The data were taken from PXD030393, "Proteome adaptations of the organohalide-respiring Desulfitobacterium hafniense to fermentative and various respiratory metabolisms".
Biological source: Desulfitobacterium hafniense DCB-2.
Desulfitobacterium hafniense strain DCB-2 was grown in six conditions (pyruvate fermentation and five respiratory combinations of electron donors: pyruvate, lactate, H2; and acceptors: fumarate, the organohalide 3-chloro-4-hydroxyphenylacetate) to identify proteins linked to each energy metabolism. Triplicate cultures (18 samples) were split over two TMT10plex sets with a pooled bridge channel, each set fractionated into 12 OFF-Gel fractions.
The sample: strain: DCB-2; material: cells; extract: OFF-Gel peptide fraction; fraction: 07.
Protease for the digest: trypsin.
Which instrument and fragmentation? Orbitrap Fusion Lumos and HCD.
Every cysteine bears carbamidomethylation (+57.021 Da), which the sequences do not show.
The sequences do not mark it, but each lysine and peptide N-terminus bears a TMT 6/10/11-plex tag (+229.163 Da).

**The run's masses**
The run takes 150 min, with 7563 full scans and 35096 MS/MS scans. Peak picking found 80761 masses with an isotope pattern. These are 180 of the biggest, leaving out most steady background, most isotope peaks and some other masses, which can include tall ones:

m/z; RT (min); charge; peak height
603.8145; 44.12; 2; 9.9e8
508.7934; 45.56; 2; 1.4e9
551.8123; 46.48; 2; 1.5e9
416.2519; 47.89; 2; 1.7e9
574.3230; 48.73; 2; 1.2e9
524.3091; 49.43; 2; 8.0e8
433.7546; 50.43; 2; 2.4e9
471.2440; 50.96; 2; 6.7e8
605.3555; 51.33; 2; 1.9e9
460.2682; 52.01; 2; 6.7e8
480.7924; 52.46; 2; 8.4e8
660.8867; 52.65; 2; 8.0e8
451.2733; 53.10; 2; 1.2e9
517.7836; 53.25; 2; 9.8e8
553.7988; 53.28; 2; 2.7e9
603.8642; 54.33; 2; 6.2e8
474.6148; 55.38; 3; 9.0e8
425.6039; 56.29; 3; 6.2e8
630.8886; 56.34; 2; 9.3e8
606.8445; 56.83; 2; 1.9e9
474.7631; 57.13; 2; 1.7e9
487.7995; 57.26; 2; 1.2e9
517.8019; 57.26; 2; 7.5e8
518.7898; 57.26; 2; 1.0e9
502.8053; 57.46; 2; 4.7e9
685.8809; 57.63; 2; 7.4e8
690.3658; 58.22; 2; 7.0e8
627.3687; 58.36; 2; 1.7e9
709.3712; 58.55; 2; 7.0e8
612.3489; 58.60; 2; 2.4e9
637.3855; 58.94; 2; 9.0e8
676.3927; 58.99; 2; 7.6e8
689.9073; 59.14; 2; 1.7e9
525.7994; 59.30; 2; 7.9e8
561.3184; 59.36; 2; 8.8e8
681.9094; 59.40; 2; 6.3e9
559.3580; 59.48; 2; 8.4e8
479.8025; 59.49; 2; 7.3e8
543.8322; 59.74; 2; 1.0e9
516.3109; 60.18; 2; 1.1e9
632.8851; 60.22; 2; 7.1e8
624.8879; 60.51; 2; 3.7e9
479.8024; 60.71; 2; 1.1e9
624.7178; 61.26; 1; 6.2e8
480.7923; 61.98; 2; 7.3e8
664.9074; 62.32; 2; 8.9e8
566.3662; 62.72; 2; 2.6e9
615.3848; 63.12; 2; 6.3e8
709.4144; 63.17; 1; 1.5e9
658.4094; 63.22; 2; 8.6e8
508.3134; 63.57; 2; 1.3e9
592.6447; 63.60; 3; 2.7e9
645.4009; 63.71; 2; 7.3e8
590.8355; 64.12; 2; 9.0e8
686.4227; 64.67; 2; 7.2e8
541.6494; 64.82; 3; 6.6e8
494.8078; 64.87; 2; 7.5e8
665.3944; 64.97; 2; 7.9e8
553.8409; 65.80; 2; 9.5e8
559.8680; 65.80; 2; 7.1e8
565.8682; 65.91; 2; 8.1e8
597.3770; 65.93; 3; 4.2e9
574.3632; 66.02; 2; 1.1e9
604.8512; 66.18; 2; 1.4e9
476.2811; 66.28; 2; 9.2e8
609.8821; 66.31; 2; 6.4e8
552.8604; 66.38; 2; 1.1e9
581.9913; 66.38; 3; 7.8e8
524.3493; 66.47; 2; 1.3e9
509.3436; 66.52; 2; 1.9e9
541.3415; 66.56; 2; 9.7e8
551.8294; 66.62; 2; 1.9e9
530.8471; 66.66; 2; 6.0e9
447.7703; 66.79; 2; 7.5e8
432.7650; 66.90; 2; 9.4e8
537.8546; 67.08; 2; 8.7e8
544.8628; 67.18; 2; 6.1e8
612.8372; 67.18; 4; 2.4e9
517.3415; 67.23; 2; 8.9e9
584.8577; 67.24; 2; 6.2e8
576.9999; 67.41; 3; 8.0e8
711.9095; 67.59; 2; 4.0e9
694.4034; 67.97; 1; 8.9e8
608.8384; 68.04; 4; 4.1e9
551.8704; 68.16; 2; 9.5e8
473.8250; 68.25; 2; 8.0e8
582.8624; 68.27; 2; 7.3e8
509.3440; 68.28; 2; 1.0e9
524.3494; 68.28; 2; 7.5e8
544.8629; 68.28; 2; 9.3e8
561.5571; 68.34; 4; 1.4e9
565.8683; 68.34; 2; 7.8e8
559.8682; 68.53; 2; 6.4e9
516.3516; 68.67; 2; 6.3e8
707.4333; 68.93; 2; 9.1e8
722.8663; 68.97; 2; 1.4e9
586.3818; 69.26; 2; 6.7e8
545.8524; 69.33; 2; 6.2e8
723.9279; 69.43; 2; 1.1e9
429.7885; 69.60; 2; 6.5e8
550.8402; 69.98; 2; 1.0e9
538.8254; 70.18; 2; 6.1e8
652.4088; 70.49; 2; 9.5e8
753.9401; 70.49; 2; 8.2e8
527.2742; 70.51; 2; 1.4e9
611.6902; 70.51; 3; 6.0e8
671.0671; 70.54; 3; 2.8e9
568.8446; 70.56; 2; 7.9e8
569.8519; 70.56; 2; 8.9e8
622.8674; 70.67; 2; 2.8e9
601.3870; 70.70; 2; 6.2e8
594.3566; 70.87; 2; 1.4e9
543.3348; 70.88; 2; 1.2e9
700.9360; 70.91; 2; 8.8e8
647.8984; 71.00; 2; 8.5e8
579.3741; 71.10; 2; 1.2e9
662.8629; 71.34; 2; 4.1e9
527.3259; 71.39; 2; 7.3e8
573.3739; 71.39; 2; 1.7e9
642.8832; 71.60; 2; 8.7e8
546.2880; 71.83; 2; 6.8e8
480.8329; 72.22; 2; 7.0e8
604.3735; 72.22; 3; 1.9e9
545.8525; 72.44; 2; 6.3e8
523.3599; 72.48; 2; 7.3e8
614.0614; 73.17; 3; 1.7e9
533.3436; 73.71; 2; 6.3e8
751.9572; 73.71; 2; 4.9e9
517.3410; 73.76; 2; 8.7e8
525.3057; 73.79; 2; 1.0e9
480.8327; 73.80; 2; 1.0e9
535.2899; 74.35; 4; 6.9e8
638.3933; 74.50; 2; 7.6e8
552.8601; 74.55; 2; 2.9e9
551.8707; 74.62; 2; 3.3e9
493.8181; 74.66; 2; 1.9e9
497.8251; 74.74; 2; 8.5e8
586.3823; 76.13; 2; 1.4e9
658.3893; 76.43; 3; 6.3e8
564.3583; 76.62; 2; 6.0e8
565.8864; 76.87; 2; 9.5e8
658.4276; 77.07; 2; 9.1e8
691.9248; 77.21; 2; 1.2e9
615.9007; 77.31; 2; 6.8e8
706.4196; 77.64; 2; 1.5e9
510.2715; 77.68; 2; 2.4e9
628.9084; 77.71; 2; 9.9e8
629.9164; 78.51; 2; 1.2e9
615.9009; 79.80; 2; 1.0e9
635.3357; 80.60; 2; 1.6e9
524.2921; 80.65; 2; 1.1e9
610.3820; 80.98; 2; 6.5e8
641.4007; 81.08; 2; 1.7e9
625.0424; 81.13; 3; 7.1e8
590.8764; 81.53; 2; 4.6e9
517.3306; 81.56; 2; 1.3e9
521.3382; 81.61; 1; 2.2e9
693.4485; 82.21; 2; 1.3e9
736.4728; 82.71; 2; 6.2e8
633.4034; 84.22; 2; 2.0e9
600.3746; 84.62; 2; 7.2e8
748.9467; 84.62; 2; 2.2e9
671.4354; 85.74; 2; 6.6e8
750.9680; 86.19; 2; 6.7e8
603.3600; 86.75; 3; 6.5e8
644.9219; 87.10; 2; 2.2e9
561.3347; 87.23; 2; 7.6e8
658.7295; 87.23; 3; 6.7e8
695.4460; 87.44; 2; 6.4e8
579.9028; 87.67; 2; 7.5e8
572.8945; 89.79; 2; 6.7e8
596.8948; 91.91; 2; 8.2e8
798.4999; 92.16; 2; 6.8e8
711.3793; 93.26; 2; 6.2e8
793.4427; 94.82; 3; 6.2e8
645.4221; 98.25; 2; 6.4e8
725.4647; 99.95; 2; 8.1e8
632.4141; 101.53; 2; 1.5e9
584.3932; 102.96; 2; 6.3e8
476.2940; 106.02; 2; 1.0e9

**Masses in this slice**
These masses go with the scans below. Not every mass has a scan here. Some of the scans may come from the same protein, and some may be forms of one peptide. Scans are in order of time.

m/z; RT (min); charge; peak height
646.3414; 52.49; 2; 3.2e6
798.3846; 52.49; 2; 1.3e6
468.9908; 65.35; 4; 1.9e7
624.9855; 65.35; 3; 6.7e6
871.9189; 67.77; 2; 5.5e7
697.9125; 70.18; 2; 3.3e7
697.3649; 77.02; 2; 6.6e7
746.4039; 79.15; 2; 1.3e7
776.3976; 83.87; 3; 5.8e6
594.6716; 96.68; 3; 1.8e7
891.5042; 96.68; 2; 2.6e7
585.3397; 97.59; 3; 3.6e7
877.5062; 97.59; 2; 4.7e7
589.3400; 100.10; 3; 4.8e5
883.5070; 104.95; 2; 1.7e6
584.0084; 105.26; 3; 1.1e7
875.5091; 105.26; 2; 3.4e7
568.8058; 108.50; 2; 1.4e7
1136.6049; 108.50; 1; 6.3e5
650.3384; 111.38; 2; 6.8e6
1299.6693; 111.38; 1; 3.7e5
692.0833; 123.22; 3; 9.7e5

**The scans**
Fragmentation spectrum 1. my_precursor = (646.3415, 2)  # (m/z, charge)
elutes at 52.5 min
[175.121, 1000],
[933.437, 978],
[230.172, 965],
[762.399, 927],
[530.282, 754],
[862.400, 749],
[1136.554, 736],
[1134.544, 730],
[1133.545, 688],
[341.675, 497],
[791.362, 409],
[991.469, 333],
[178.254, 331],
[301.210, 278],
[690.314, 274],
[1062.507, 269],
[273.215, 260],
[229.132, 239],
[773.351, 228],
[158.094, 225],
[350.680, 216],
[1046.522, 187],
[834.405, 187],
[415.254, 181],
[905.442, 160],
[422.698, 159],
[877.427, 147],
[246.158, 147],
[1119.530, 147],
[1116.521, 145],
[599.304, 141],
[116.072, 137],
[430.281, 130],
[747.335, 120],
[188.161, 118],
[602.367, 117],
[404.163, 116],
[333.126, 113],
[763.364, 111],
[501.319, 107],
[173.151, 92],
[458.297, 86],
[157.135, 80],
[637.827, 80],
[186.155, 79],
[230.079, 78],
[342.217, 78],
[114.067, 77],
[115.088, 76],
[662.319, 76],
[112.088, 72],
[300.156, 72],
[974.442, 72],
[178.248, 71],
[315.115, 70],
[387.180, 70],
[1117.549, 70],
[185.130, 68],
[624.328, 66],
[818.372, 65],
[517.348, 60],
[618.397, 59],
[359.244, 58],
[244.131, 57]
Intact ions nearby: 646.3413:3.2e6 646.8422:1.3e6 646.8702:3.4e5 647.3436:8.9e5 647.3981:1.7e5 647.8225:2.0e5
Fragment annotation:
ion	m/z
y_1	175.121
y_2	246.158
y_3	359.244
y_4	430.281
y_5	501.319
y_6	602.367
y_7	762.399
y_8	877.427
y_9	991.469
b_1	301.210
b_2	415.254
b_3	530.282
b_4	690.314
b_5	791.362
b_6	862.400
b_7	933.437
b_8	1046.522
y_1-NH3	158.094
y_2-NH3	229.132
y_3-NH3	342.217
y_9-NH3	974.442
b_5-H2O	773.351
a_1	273.215
a_4	662.319
a_5	763.364
a_6	834.405
a_7	905.442
parent-NH3++	637.827
internal AI-CO	157.135
internal AI	185.130
internal ND	230.079
internal TAA	244.131
internal CTA-H2O	315.115
internal CTA	333.126
internal CTAA	404.163
immonium R-NH3	112.088
cleaved tag	230.172
Ranked matches:
1. ANDCTAAIAR (very high)
Source protein: Sulfite reductase, dissimilatory-type alpha subunit (Dhaf_0252, B8G0Q1)

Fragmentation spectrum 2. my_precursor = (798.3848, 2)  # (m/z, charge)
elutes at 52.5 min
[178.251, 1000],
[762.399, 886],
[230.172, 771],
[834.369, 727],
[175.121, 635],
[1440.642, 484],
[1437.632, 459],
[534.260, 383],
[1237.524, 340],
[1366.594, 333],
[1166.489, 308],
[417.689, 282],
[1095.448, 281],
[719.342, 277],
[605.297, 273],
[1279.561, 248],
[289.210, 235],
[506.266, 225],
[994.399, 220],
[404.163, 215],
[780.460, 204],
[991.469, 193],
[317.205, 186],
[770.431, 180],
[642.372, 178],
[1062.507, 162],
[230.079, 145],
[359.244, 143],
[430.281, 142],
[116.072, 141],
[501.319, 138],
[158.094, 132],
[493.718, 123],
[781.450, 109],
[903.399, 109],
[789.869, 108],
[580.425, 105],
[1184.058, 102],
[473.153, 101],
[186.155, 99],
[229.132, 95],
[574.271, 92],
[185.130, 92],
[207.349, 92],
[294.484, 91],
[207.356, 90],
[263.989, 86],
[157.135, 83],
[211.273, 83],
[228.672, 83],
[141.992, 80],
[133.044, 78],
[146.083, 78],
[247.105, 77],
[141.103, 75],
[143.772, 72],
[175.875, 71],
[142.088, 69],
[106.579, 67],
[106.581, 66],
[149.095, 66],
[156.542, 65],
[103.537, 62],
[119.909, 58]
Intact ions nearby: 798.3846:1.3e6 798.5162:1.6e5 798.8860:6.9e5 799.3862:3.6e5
Against scan 1, the neutral mass is about 304.09 Da heavier. The two peak together, so the shorter may have broken off the longer in the ion source. Shared peaks include scan 1's y_1, y_3, y_4, y_5, y_7 and y_9. Shifted by that mass: scan 1's b_1 to 605.297 (b_4 here), b_2 to 719.342 (b_5 here), b_3 to 834.369 (b_6 here), b_4 to 994.399 (b_7 here), b_5 to 1095.448 (b_8 here).
Fragment annotation:
ion	m/z
y_1	175.121
y_3	359.244
y_4	430.281
y_5	501.319
y_7	762.399
y_9	991.469
y_10	1062.507
y_12	1279.561
b_1	317.205
b_3	534.260
b_4	605.297
b_5	719.342
b_6	834.369
b_7	994.399
b_8	1095.448
b_9	1166.489
b_10	1237.524
y_1-NH3	158.094
y_2-NH3	229.132
a_1	289.210
a_3	506.266
parent-NH3++	789.869
internal AI-CO	157.135
internal AI	185.130
internal ND	230.079
internal CTAA	404.163
immonium C(cam)	133.044
cleaved tag	230.172
Ranked matches:
1. SGCANDCTAAIAR (very high)
Source protein: Sulfite reductase, dissimilatory-type alpha subunit (Dhaf_0252, B8G0Q1)

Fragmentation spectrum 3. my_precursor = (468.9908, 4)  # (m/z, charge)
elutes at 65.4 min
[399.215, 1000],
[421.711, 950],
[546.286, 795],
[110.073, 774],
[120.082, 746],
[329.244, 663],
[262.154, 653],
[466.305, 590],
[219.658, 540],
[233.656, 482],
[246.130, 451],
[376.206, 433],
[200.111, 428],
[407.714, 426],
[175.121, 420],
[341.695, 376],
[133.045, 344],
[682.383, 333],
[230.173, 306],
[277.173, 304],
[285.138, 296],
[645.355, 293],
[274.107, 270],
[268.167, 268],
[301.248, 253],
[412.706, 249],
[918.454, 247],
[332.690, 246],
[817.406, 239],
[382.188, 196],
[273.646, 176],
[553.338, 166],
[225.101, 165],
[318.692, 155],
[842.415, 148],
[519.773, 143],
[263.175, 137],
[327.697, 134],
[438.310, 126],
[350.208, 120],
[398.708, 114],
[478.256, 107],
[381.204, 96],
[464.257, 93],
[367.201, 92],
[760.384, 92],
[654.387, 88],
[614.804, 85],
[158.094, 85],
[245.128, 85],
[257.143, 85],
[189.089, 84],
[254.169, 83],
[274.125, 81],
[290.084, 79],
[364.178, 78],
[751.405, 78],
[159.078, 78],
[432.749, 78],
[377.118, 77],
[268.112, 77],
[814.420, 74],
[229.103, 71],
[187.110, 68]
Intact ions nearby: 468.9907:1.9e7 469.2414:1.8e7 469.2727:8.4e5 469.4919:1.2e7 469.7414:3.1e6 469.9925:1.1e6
Fragment annotation:
ion	m/z
y_1	175.121
y_2	262.154
y_3	399.215
y_3++	200.111
y_4	546.286
y_4++	273.646
y_5	645.355
y_6	760.384
y_7	817.406
y_8	918.454
b_1	329.244
b_2	466.305
b_2++	233.656
b_3	553.338
b_3++	277.173
b_4	682.383
b_4++	341.695
b_5	842.415
b_5++	421.711
b_6++	478.256
b_9++	614.804
y_1-NH3	158.094
y_2-NH3	245.128
y_3-H2O	381.204
y_3-NH3	382.188
b_3-H2O++	268.167
b_4-H2O++	332.690
b_5-H2O++	412.706
b_7-H2O++	519.773
a_1	301.248
a_2	438.310
a_4	654.387
a_5	814.420
internal TG	159.078
internal HS	225.101
internal CL-CO	246.130
internal FH-CO	257.143
internal TGD	274.107
internal CL	274.125
internal FH	285.138
internal EC	290.084
internal SEC	377.118
immonium H	110.073
immonium F	120.082
immonium C(cam)	133.045
cleaved tag	230.173
Ranked matches:
1. VHSECLTGDVFHSR (very high)
Source protein: Riboflavin biosynthesis protein RibBA (ribBA, B8FXB5)

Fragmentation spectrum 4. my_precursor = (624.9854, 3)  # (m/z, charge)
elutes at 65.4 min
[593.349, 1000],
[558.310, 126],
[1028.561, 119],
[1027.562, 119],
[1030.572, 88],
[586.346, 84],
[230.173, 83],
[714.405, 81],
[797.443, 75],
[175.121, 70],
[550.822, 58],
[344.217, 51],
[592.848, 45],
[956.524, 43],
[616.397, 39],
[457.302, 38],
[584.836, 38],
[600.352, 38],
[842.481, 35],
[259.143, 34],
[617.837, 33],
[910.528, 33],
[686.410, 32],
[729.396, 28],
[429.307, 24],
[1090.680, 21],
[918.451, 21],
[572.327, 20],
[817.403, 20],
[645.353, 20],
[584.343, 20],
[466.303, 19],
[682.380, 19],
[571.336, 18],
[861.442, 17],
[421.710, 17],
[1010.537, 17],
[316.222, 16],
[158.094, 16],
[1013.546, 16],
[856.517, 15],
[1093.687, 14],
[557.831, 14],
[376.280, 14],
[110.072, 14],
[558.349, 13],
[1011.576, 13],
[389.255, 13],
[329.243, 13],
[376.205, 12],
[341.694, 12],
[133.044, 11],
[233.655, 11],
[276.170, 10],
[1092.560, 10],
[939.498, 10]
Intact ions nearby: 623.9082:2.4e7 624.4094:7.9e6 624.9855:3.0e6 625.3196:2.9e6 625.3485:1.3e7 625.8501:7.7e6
The same neutral mass as scan 3, in a different charge state and at about the same time. Recurring here: that scan's b_2++, b_4, b_4++, b_5++, y_1, y_5, y_7 and y_8.
Fragment annotation:
ion	m/z
y_1	175.121
y_5	645.353
y_7	817.403
y_8	918.451
b_1	329.243
b_2	466.303
b_2++	233.655
b_4	682.380
b_4++	341.694
b_5++	421.710
y_1-NH3	158.094
immonium H	110.072
immonium C(cam)	133.044
cleaved tag	230.173
Ranked matches:
1. VHSECLTGDVFHSR (high)
Source protein: Riboflavin biosynthesis protein RibBA (ribBA, B8FXB5)

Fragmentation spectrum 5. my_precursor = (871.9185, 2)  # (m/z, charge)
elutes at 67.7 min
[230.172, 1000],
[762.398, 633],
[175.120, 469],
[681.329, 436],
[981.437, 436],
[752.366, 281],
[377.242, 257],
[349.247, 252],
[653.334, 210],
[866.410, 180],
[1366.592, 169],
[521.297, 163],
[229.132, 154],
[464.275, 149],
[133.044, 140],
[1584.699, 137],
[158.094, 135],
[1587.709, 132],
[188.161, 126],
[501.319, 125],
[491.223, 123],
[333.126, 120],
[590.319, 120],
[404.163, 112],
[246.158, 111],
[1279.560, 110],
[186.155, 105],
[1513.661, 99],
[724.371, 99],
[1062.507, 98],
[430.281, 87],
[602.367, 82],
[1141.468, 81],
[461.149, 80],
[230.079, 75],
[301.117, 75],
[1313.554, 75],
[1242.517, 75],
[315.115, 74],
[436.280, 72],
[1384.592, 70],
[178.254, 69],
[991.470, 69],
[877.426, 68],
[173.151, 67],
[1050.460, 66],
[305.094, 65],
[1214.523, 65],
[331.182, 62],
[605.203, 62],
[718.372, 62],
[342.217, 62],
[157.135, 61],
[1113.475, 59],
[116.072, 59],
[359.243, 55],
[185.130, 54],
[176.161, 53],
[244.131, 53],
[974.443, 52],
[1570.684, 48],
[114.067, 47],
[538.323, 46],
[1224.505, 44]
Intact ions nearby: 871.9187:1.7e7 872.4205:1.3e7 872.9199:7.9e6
Compared with scan 2, this peptide measures about 147.07 Da heavier. The peaks in common include that scan's y_1, y_3, y_4, y_5, y_7, y_9, y_10 and y_12. Moved by the same mass: scan 2's b_1 to 464.275 (b_2 here), b_3 to 681.329 (b_4 here), b_4 to 752.366 (b_5 here), b_5 to 866.410 (b_6 here), b_6 to 981.437 (b_7 here).
Fragment annotation:
ion	m/z
y_1	175.120
y_2	246.158
y_3	359.243
y_4	430.281
y_5	501.319
y_6	602.367
y_7	762.398
y_8	877.426
y_9	991.470
y_10	1062.507
y_12	1279.560
y_13	1366.592
b_1	377.242
b_2	464.275
b_3	521.297
b_4	681.329
b_5	752.366
b_6	866.410
b_7	981.437
b_8	1141.468
b_9	1242.517
b_10	1313.554
b_11	1384.592
y_1-NH3	158.094
y_2-NH3	229.132
y_3-NH3	342.217
y_9-NH3	974.443
b_9-H2O	1224.505
a_1	349.247
a_2	436.280
a_4	653.334
a_5	724.371
a_8	1113.475
a_9	1214.523
internal AI-CO	157.135
internal AI	185.130
internal ND	230.079
internal TAA	244.131
internal AND	301.117
internal SGC	305.094
internal CTA-H2O	315.115
internal CTA	333.126
internal CTAA	404.163
internal CAND	461.149
immonium C(cam)	133.044
cleaved tag	230.172
Ranked matches:
1. FSGCANDCTAAIAR (very high)
Source protein: Sulfite reductase, dissimilatory-type alpha subunit (Dhaf_0252, B8G0Q1)

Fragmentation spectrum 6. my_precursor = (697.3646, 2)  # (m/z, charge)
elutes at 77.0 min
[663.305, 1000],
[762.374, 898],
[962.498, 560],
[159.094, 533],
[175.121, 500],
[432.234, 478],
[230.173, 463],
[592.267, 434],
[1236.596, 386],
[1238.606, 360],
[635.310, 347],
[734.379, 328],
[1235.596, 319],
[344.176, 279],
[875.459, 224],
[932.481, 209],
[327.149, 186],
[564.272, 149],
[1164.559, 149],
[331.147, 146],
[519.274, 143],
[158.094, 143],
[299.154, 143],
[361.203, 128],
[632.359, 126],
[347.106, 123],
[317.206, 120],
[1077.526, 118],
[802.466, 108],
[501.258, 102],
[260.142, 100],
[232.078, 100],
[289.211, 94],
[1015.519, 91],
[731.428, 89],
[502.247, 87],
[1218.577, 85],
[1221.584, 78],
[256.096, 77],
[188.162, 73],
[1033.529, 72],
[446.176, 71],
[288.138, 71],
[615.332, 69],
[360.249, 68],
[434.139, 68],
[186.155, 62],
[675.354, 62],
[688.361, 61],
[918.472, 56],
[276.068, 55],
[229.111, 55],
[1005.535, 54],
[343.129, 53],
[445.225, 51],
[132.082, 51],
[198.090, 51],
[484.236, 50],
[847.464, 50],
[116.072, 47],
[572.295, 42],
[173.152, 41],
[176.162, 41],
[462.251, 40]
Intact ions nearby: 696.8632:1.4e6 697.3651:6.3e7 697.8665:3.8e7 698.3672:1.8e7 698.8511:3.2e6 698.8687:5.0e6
Fragment annotation:
ion	m/z
y_1	175.121
y_2	361.203
y_3	462.251
y_4	519.274
y_5	632.359
y_6	731.428
y_7	802.466
y_8	962.498
y_9	1077.526
b_1	317.206
b_2	432.234
b_3	592.267
b_4	663.305
b_5	762.374
b_6	875.459
b_7	932.481
b_8	1033.529
y_1-NH3	158.094
y_2-NH3	344.176
y_3-NH3	445.225
y_4-H2O	501.258
y_4-NH3	502.247
y_5-NH3	615.332
b_8-H2O	1015.519
a_1	289.211
a_3	564.272
a_4	635.310
a_5	734.379
a_6	847.464
a_8	1005.535
parent-H2O++	688.361
internal CA	232.078
internal TW-CO	260.142
internal DC	276.068
internal TW	288.138
internal CAV	331.147
internal DCA	347.106
internal DCAV	446.176
immonium W	159.094
cleaved tag	230.173
Ranked matches:
1. SDCAVIGTWR (very high)
Source protein: Sulfite reductase, dissimilatory-type alpha subunit (Dhaf_0252, B8G0Q1)

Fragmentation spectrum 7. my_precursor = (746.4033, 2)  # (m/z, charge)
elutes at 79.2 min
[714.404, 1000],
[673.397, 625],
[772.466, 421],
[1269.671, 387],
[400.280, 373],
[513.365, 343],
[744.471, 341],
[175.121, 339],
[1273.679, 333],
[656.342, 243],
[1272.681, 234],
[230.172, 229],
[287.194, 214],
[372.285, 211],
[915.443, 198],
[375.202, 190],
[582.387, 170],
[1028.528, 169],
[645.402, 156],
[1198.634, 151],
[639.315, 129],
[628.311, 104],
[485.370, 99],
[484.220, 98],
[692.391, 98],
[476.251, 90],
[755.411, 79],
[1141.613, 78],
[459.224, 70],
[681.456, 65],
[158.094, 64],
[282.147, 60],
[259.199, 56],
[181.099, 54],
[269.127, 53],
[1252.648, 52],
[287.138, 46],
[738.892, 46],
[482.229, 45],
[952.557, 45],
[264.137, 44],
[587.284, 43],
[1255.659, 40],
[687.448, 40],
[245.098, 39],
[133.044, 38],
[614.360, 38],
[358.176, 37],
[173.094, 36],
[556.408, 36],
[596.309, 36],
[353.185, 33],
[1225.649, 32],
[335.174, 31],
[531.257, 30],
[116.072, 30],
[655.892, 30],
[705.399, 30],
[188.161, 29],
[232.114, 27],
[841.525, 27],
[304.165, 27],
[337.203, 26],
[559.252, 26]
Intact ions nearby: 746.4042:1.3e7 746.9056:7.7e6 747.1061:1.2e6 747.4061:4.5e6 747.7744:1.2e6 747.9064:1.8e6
Fragment annotation:
ion	m/z
y_1	175.121
y_2	304.165
y_3	375.202
y_4	476.251
b_1	287.194
b_2	400.280
b_3	513.365
b_4	673.397
b_5	772.466
y_1-NH3	158.094
y_2-NH3	287.138
y_3-NH3	358.176
y_4-NH3	459.224
y_6-CH4SO	656.342
y_7-CH4SO	755.411
y_8-CH4SO	915.443
y_9-CH4SO	1028.528
y_10-CH4SO	1141.613
b_7-CH4SO	952.557
a_1	259.199
a_2	372.285
a_3	485.370
a_4	645.402
a_5	744.471
parent-CH4SO++	714.404
immonium C(cam)	133.044
cleaved tag	230.172
Ranked matches:
1. GLICVPM[Oxidation]TAER (very high)
Source protein: Riboflavin biosynthesis protein RibBA (ribBA, B8FXB5)

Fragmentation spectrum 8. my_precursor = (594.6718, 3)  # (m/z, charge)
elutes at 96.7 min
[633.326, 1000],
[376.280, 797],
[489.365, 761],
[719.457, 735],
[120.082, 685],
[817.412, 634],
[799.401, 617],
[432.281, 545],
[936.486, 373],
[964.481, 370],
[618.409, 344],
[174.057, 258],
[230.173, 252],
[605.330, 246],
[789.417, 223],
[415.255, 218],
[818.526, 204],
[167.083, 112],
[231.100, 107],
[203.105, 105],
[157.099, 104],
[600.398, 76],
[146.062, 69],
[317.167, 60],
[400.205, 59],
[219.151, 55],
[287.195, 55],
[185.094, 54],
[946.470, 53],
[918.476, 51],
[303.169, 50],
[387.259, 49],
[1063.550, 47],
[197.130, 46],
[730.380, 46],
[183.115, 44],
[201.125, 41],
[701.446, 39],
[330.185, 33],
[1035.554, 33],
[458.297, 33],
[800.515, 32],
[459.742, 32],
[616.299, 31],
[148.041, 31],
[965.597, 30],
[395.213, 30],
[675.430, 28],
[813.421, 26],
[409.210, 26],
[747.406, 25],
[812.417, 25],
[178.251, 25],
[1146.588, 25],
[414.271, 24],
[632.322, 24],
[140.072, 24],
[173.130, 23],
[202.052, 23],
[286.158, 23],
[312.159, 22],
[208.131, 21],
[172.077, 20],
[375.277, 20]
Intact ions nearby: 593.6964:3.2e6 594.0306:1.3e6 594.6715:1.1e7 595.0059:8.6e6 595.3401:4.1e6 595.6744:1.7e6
Fragment annotation:
ion	m/z
y_1	376.280
y_2	489.365
y_3	618.409
y_4	719.457
y_5	818.526
y_6	965.597
b_1	287.195
b_2	415.255
b_3	633.326
b_4	730.380
b_5	817.412
b_6	964.481
b_7	1063.550
y_3-H2O	600.398
y_4-H2O	701.446
y_5-H2O	800.515
b_3-NH3	616.299
b_5-H2O	799.401
b_6-H2O	946.470
b_8-H2O	1146.588
a_2	387.259
a_3	605.330
a_5	789.417
a_6	936.486
a_7	1035.554
internal PS-CO	157.099
internal PS-H2O	167.083
internal VT-CO	173.130
internal VT-H2O	183.115
internal PS	185.094
internal VT	201.125
internal TE-CO	203.105
internal TE	231.100
immonium F	120.082
cleaved tag	230.173
Ranked matches:
1. GQW[Dioxidation]PSFVTEIK (high)
Source protein: Sulfite reductase, dissimilatory-type alpha subunit (Dhaf_0252, B8G0Q1)

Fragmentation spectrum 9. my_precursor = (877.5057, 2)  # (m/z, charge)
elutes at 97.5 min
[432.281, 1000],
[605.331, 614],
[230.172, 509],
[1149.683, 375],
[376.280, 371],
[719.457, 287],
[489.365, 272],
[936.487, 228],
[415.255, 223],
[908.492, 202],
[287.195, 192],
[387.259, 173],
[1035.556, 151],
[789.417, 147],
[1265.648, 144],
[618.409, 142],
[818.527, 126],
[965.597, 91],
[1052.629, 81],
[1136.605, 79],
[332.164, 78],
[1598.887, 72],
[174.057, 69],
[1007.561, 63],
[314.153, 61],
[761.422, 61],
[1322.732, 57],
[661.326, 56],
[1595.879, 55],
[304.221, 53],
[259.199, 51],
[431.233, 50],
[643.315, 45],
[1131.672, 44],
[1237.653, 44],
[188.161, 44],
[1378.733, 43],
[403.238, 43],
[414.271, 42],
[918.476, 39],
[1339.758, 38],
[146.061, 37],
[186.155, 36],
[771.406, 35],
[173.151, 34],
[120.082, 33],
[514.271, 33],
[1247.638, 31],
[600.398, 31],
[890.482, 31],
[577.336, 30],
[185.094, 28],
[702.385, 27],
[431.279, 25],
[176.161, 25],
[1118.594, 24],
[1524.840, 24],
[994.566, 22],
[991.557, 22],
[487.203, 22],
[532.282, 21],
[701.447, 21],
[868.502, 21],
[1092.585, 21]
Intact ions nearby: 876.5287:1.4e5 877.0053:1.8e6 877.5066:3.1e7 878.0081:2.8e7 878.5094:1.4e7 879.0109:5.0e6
Against scan 8, this peptide measures about 28.00 Da lighter. Shared peaks include that scan's b_1, b_2, y_1, y_2, y_3, y_4, y_5 and y_6. Shifted by that mass: scan 8's b_3 to 605.331, b_4 to 702.385, b_5 to 789.417, b_6 to 936.487, b_7 to 1035.556.
Fragment annotation:
ion	m/z
y_1	376.280
y_2	489.365
y_3	618.409
y_4	719.457
y_5	818.527
y_6	965.597
y_7	1052.629
y_8	1149.683
y_9	1339.758
b_1	287.195
b_2	415.255
b_3	605.331
b_4	702.385
b_5	789.417
b_6	936.487
b_7	1035.556
b_8	1136.605
b_9	1265.648
b_10	1378.733
y_3-H2O	600.398
y_4-H2O	701.447
y_8-H2O	1131.672
y_9-NH3	1322.732
b_5-H2O	771.406
b_6-H2O	918.476
b_8-H2O	1118.594
b_9-H2O	1247.638
a_1	259.199
a_2	387.259
a_3	577.336
a_5	761.422
a_6	908.492
a_7	1007.561
a_9	1237.653
parent-H2O++	868.502
internal PS	185.094
internal PSF-H2O	314.153
internal PSF	332.164
internal PSFV	431.233
internal PSFVT	532.282
internal PSFVTE	661.326
immonium F	120.082
cleaved tag	230.172
Ranked matches:
1. GQW[Trp->Kynurenin]PSFVTEIK (high)
Source protein: Sulfite reductase, dissimilatory-type alpha subunit (Dhaf_0252, B8G0Q1)

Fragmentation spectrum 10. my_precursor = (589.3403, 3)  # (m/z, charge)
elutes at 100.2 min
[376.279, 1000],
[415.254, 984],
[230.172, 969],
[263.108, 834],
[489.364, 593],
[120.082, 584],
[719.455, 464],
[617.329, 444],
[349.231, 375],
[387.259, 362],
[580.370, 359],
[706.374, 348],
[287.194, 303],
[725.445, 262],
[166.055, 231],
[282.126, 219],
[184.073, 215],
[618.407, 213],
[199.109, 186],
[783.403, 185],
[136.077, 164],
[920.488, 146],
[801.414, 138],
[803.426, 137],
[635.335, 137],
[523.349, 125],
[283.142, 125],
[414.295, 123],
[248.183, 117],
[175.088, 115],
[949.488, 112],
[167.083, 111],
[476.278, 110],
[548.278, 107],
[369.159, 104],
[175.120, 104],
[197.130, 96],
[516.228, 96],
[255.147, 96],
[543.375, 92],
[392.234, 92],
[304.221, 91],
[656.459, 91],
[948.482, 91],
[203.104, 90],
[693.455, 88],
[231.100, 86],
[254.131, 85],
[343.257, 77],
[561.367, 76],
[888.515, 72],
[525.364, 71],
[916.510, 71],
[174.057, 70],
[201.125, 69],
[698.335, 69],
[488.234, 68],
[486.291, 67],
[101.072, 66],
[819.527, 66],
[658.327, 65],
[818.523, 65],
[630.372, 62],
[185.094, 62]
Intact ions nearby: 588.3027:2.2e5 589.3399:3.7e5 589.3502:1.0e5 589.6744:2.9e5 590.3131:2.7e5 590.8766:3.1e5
Compared with scan 9, the neutral mass is about 12.00 Da heavier. Recurring here: scan 9's b_1, b_2, y_1, y_2, y_3, y_4 and y_5. Moved by the same mass: scan 9's b_3 to 617.329, b_5 to 801.414, b_6 to 948.482.
Fragment annotation:
ion	m/z
y_1	376.279
y_2	489.364
y_3	618.407
y_4	719.455
y_5	818.523
b_1	287.194
b_2	415.254
b_3	617.329
b_5	801.414
b_6	948.482
b_5-H2O	783.403
a_2	387.259
a_6	920.488
internal PS-H2O	167.083
internal PS	185.094
internal VT	201.125
internal TE-CO	203.104
internal TE	231.100
immonium Q	101.072
immonium F	120.082
cleaved tag	230.172
y_5 isotope	819.527
Ranked matches:
1. GQW[Oxidation]PSFVTEIK (moderate)
Source protein: Sulfite reductase, dissimilatory-type alpha subunit (Dhaf_0252, B8G0Q1), if the peptide is right

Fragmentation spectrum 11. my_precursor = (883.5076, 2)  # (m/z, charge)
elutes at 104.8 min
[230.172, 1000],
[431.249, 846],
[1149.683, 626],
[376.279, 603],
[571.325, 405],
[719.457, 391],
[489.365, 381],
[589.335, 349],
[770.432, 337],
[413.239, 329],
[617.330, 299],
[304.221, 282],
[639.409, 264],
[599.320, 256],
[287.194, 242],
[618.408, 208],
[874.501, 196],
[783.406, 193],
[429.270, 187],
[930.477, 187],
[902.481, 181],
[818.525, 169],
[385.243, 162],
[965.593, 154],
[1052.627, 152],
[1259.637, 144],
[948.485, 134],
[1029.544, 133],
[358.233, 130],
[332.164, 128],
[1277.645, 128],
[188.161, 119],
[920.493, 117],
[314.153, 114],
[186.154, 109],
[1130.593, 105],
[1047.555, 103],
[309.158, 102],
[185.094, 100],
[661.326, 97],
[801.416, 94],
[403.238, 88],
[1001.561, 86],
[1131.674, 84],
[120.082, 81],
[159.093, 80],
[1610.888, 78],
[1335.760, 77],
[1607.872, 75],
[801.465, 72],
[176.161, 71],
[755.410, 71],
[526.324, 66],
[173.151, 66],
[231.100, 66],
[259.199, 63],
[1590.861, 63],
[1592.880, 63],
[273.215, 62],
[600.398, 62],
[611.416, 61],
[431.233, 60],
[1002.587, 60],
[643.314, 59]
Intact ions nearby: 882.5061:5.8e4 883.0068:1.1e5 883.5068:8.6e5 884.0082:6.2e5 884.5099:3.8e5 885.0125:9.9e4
Fragment annotation: no assignments
Ranked matches: no reliable match

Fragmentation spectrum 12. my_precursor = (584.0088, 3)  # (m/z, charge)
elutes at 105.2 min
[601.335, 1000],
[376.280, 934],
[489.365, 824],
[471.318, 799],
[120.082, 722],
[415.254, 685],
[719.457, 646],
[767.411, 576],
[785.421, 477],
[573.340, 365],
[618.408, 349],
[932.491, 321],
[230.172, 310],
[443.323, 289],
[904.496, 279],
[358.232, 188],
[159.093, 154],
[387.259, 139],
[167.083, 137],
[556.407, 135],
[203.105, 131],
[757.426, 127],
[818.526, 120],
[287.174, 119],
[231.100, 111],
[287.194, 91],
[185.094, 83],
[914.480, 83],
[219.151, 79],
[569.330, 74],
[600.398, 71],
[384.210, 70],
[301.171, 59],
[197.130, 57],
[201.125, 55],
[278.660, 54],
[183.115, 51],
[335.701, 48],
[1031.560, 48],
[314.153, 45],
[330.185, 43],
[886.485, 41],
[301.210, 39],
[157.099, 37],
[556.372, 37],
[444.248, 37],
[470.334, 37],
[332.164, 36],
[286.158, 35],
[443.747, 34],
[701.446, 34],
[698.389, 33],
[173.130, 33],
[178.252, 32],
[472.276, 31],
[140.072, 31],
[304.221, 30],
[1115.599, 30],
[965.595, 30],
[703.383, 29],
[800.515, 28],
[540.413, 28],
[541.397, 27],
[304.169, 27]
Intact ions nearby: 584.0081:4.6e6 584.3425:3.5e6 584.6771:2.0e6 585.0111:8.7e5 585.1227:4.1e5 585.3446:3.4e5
Compared with scan 9, this peptide measures about 3.99 Da lighter. The peaks in common include scan 9's b_1, b_2, y_1, y_2, y_3, y_4, y_5 and y_6. Shifted by that mass: scan 9's b_3 to 601.335, b_4 to 698.389, b_5 to 785.421, b_6 to 932.491, b_7 to 1031.560.
Fragment annotation:
ion	m/z
y_1	376.280
y_2	489.365
y_3	618.408
y_4	719.457
y_5	818.526
y_6	965.595
b_1	287.194
b_2	415.254
b_3	601.335
b_4	698.389
b_5	785.421
b_6	932.491
b_7	1031.560
y_3-H2O	600.398
y_4-H2O	701.446
y_5-H2O	800.515
b_5-H2O	767.411
b_6-H2O	914.480
a_2	387.259
a_3	573.340
a_5	757.426
a_6	904.496
internal PS-CO	157.099
internal PS-H2O	167.083
internal VT-CO	173.130
internal VT-H2O	183.115
internal PS	185.094
internal VT	201.125
internal TE-CO	203.105
internal TE	231.100
internal PSF-H2O	314.153
internal PSF	332.164
immonium F	120.082
immonium W	159.093
cleaved tag	230.172
Ranked matches:
1. GQWPSFVTEIK (very high)
Source protein: Sulfite reductase, dissimilatory-type alpha subunit (Dhaf_0252, B8G0Q1)

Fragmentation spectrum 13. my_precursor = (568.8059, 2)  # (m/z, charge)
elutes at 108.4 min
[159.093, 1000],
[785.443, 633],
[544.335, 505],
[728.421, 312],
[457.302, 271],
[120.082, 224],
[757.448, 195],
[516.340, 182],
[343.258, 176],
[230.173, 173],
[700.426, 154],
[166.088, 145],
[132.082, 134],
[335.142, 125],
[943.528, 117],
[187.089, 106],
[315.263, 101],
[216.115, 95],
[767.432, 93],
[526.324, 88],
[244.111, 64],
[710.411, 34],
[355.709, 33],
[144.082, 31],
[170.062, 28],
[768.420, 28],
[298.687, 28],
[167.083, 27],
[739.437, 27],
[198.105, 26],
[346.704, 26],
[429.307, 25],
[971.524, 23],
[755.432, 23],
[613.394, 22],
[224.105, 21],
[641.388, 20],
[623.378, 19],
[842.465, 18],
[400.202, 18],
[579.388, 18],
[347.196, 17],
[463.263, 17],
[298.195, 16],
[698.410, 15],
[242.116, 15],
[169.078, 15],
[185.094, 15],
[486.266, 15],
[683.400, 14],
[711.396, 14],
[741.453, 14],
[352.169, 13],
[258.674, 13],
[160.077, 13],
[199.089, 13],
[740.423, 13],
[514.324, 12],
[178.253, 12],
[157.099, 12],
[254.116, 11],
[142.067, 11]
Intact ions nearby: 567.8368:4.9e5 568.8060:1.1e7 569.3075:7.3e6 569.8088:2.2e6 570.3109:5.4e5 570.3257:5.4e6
Fragment annotation:
ion	m/z
y_1	166.088
y_2	352.169
b_1	343.258
b_2	457.302
b_3	544.335
b_4	641.388
b_5	728.421
b_6	785.443
b_7	971.524
b_3-H2O	526.324
b_4-H2O	623.378
b_5-H2O	710.411
b_5-NH3	711.396
b_6-H2O	767.432
b_6-NH3	768.420
a_1	315.263
a_2	429.307
a_3	516.340
a_4	613.394
a_5	700.426
a_6	757.448
a_7	943.528
internal SP-CO	157.099
internal SP-H2O	167.083
internal SP	185.094
internal GW-CO	216.115
internal PSG-H2O	224.105
internal PSG	242.116
internal GW	244.111
immonium F	120.082
immonium W	159.093
cleaved tag	230.173
Ranked matches:
1. INSPSGWF (very high)
Source protein: Sulfite reductase, dissimilatory-type alpha subunit (Dhaf_0252, B8G0Q1)

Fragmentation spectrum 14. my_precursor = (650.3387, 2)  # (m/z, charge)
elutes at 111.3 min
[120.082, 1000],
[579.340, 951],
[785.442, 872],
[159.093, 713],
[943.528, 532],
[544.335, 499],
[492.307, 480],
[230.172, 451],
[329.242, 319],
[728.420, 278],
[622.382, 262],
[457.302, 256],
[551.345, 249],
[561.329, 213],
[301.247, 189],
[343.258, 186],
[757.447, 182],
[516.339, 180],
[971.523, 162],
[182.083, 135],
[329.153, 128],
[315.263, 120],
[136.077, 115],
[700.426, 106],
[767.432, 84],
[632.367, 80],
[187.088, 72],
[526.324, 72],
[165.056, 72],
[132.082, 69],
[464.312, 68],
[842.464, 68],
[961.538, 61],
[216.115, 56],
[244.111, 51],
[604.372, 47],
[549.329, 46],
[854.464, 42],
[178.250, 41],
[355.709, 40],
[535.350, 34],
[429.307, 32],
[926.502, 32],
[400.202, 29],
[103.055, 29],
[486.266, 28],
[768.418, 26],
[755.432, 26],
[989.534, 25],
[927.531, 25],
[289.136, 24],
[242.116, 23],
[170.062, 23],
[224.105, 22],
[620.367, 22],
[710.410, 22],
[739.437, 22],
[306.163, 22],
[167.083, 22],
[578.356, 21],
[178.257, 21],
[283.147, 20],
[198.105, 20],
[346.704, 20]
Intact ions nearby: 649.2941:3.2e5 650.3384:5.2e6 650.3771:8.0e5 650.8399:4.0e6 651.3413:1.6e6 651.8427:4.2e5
Compared with scan 13, the neutral mass is about 163.07 Da heavier. Recurring here: that scan's b_1, b_2, b_3, b_5, b_6 and b_7. Shifted by that mass: that scan's y_1 to 329.153 (y_2 here).
Fragment annotation:
ion	m/z
y_1	182.083
y_2	329.153
b_1	343.258
b_2	457.302
b_3	544.335
b_5	728.420
b_6	785.442
b_7	971.523
b_3-H2O	526.324
b_5-H2O	710.410
b_6-H2O	767.432
b_6-NH3	768.418
a_1	315.263
a_2	429.307
a_3	516.339
a_5	700.426
a_6	757.447
a_7	943.528
internal GW-CO	216.115
internal PSG-H2O	224.105
internal PSG	242.116
internal GW	244.111
immonium F	120.082
immonium Y	136.077
immonium W	159.093
cleaved tag	230.172
Ranked matches:
1. INSPSGWFY (very high)
Source protein: Sulfite reductase, dissimilatory-type alpha subunit (Dhaf_0252, B8G0Q1)

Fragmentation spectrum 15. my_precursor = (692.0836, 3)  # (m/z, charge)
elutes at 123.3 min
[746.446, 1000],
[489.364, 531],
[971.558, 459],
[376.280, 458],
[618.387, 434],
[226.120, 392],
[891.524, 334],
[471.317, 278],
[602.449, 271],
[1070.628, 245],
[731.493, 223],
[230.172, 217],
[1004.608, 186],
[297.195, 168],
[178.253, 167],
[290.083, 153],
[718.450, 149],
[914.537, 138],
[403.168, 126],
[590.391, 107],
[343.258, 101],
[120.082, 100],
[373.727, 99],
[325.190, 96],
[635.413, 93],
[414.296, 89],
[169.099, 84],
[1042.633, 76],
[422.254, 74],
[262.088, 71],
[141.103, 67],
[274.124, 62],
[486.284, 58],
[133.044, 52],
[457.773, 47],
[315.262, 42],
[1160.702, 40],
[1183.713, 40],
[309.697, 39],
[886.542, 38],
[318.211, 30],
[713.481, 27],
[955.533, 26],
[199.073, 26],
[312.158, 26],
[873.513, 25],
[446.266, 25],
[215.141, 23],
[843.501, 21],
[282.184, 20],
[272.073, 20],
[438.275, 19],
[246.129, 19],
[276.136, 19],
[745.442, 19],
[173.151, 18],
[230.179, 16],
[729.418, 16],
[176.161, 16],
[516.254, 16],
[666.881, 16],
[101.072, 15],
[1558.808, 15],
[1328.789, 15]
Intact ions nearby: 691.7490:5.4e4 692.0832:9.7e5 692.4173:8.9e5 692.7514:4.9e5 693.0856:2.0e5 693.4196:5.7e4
Fragment annotation:
ion	m/z
y_1	376.280
y_2	489.364
y_3	602.449
y_4	731.493
y_5	891.524
y_5++	446.266
y_6	1004.608
y_8	1160.702
y_10	1328.789
b_1	343.258
b_2	414.296
b_3	471.317
b_4	618.387
b_5	746.446
b_6	843.501
b_7	914.537
b_8	971.558
b_9	1070.628
b_10	1183.713
y_4-H2O	713.481
y_5-H2O	873.513
b_5-NH3	729.418
a_1	315.262
a_4	590.391
a_5	718.450
a_7	886.542
a_9	1042.633
internal PA-CO	141.103
internal PA	169.099
internal QP	226.120
internal IC-CO	246.129
internal CE-CO	262.088
internal CE-H2O	272.073
internal IC	274.124
internal FQ	276.136
internal CE	290.083
internal PAGV	325.190
internal ICE	403.168
internal PAGVI	438.275
internal ICEI	516.254
immonium Q	101.072
immonium F	120.082
immonium C(cam)	133.044
cleaved tag	230.172
Ranked matches:
1. LAGFQPAGVICEILK (very high)
Source protein: Riboflavin biosynthesis protein RibBA (ribBA, B8FXB5)

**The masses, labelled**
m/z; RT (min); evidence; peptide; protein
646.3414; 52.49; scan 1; ANDCTAAIAR; Sulfite reductase, dissimilatory-type alpha subunit (B8G0Q1)
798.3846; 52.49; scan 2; SGCANDCTAAIAR; Sulfite reductase, dissimilatory-type alpha subunit (B8G0Q1)
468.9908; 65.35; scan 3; VHSECLTGDVFHSR; ribBA
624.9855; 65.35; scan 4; VHSECLTGDVFHSR; ribBA
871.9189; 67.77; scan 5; FSGCANDCTAAIAR; Sulfite reductase, dissimilatory-type alpha subunit (B8G0Q1)
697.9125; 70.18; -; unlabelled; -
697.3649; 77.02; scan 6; SDCAVIGTWR; Sulfite reductase, dissimilatory-type alpha subunit (B8G0Q1)
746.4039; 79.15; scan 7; GLICVPM[Oxidation]TAER; ribBA
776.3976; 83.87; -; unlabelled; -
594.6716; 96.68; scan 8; GQW[Dioxidation]PSFVTEIK; Sulfite reductase, dissimilatory-type alpha subunit (B8G0Q1)
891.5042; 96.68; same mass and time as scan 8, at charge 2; GQW[Dioxidation]PSFVTEIK; Sulfite reductase, dissimilatory-type alpha subunit (B8G0Q1)
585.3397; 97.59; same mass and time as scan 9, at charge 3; GQW[Trp->Kynurenin]PSFVTEIK; Sulfite reductase, dissimilatory-type alpha subunit (B8G0Q1)
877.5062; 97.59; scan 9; GQW[Trp->Kynurenin]PSFVTEIK; Sulfite reductase, dissimilatory-type alpha subunit (B8G0Q1)
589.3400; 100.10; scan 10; GQW[Oxidation]PSFVTEIK (uncertain); Sulfite reductase, dissimilatory-type alpha subunit (B8G0Q1), if the peptide is right
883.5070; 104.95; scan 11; unlabelled; -
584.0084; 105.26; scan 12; GQWPSFVTEIK; Sulfite reductase, dissimilatory-type alpha subunit (B8G0Q1)
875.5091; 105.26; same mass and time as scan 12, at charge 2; GQWPSFVTEIK; Sulfite reductase, dissimilatory-type alpha subunit (B8G0Q1)
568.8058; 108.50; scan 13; INSPSGWF; Sulfite reductase, dissimilatory-type alpha subunit (B8G0Q1)
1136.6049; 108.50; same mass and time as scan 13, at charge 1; INSPSGWF; Sulfite reductase, dissimilatory-type alpha subunit (B8G0Q1)
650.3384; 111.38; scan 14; INSPSGWFY; Sulfite reductase, dissimilatory-type alpha subunit (B8G0Q1)
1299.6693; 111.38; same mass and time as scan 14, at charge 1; INSPSGWFY; Sulfite reductase, dissimilatory-type alpha subunit (B8G0Q1)
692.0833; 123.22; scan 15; LAGFQPAGVICEILK; ribBA

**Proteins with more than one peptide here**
- Scans 1, 2, 5, 6, 8, 9, 12, 13 and 14: 7 peptides of Sulfite reductase, dissimilatory-type alpha subunit (Dhaf_0252, B8G0Q1). These scans cover residues 15-25, 89-97 and 204-227 of its 397 residues. Scan 10 may belong here too.
- Scans 3, 4, 7 and 15: 3 peptides of Riboflavin biosynthesis protein RibBA (ribBA, B8FXB5). These scans cover residues 56-66, 154-168 and 254-267 of its 402 residues.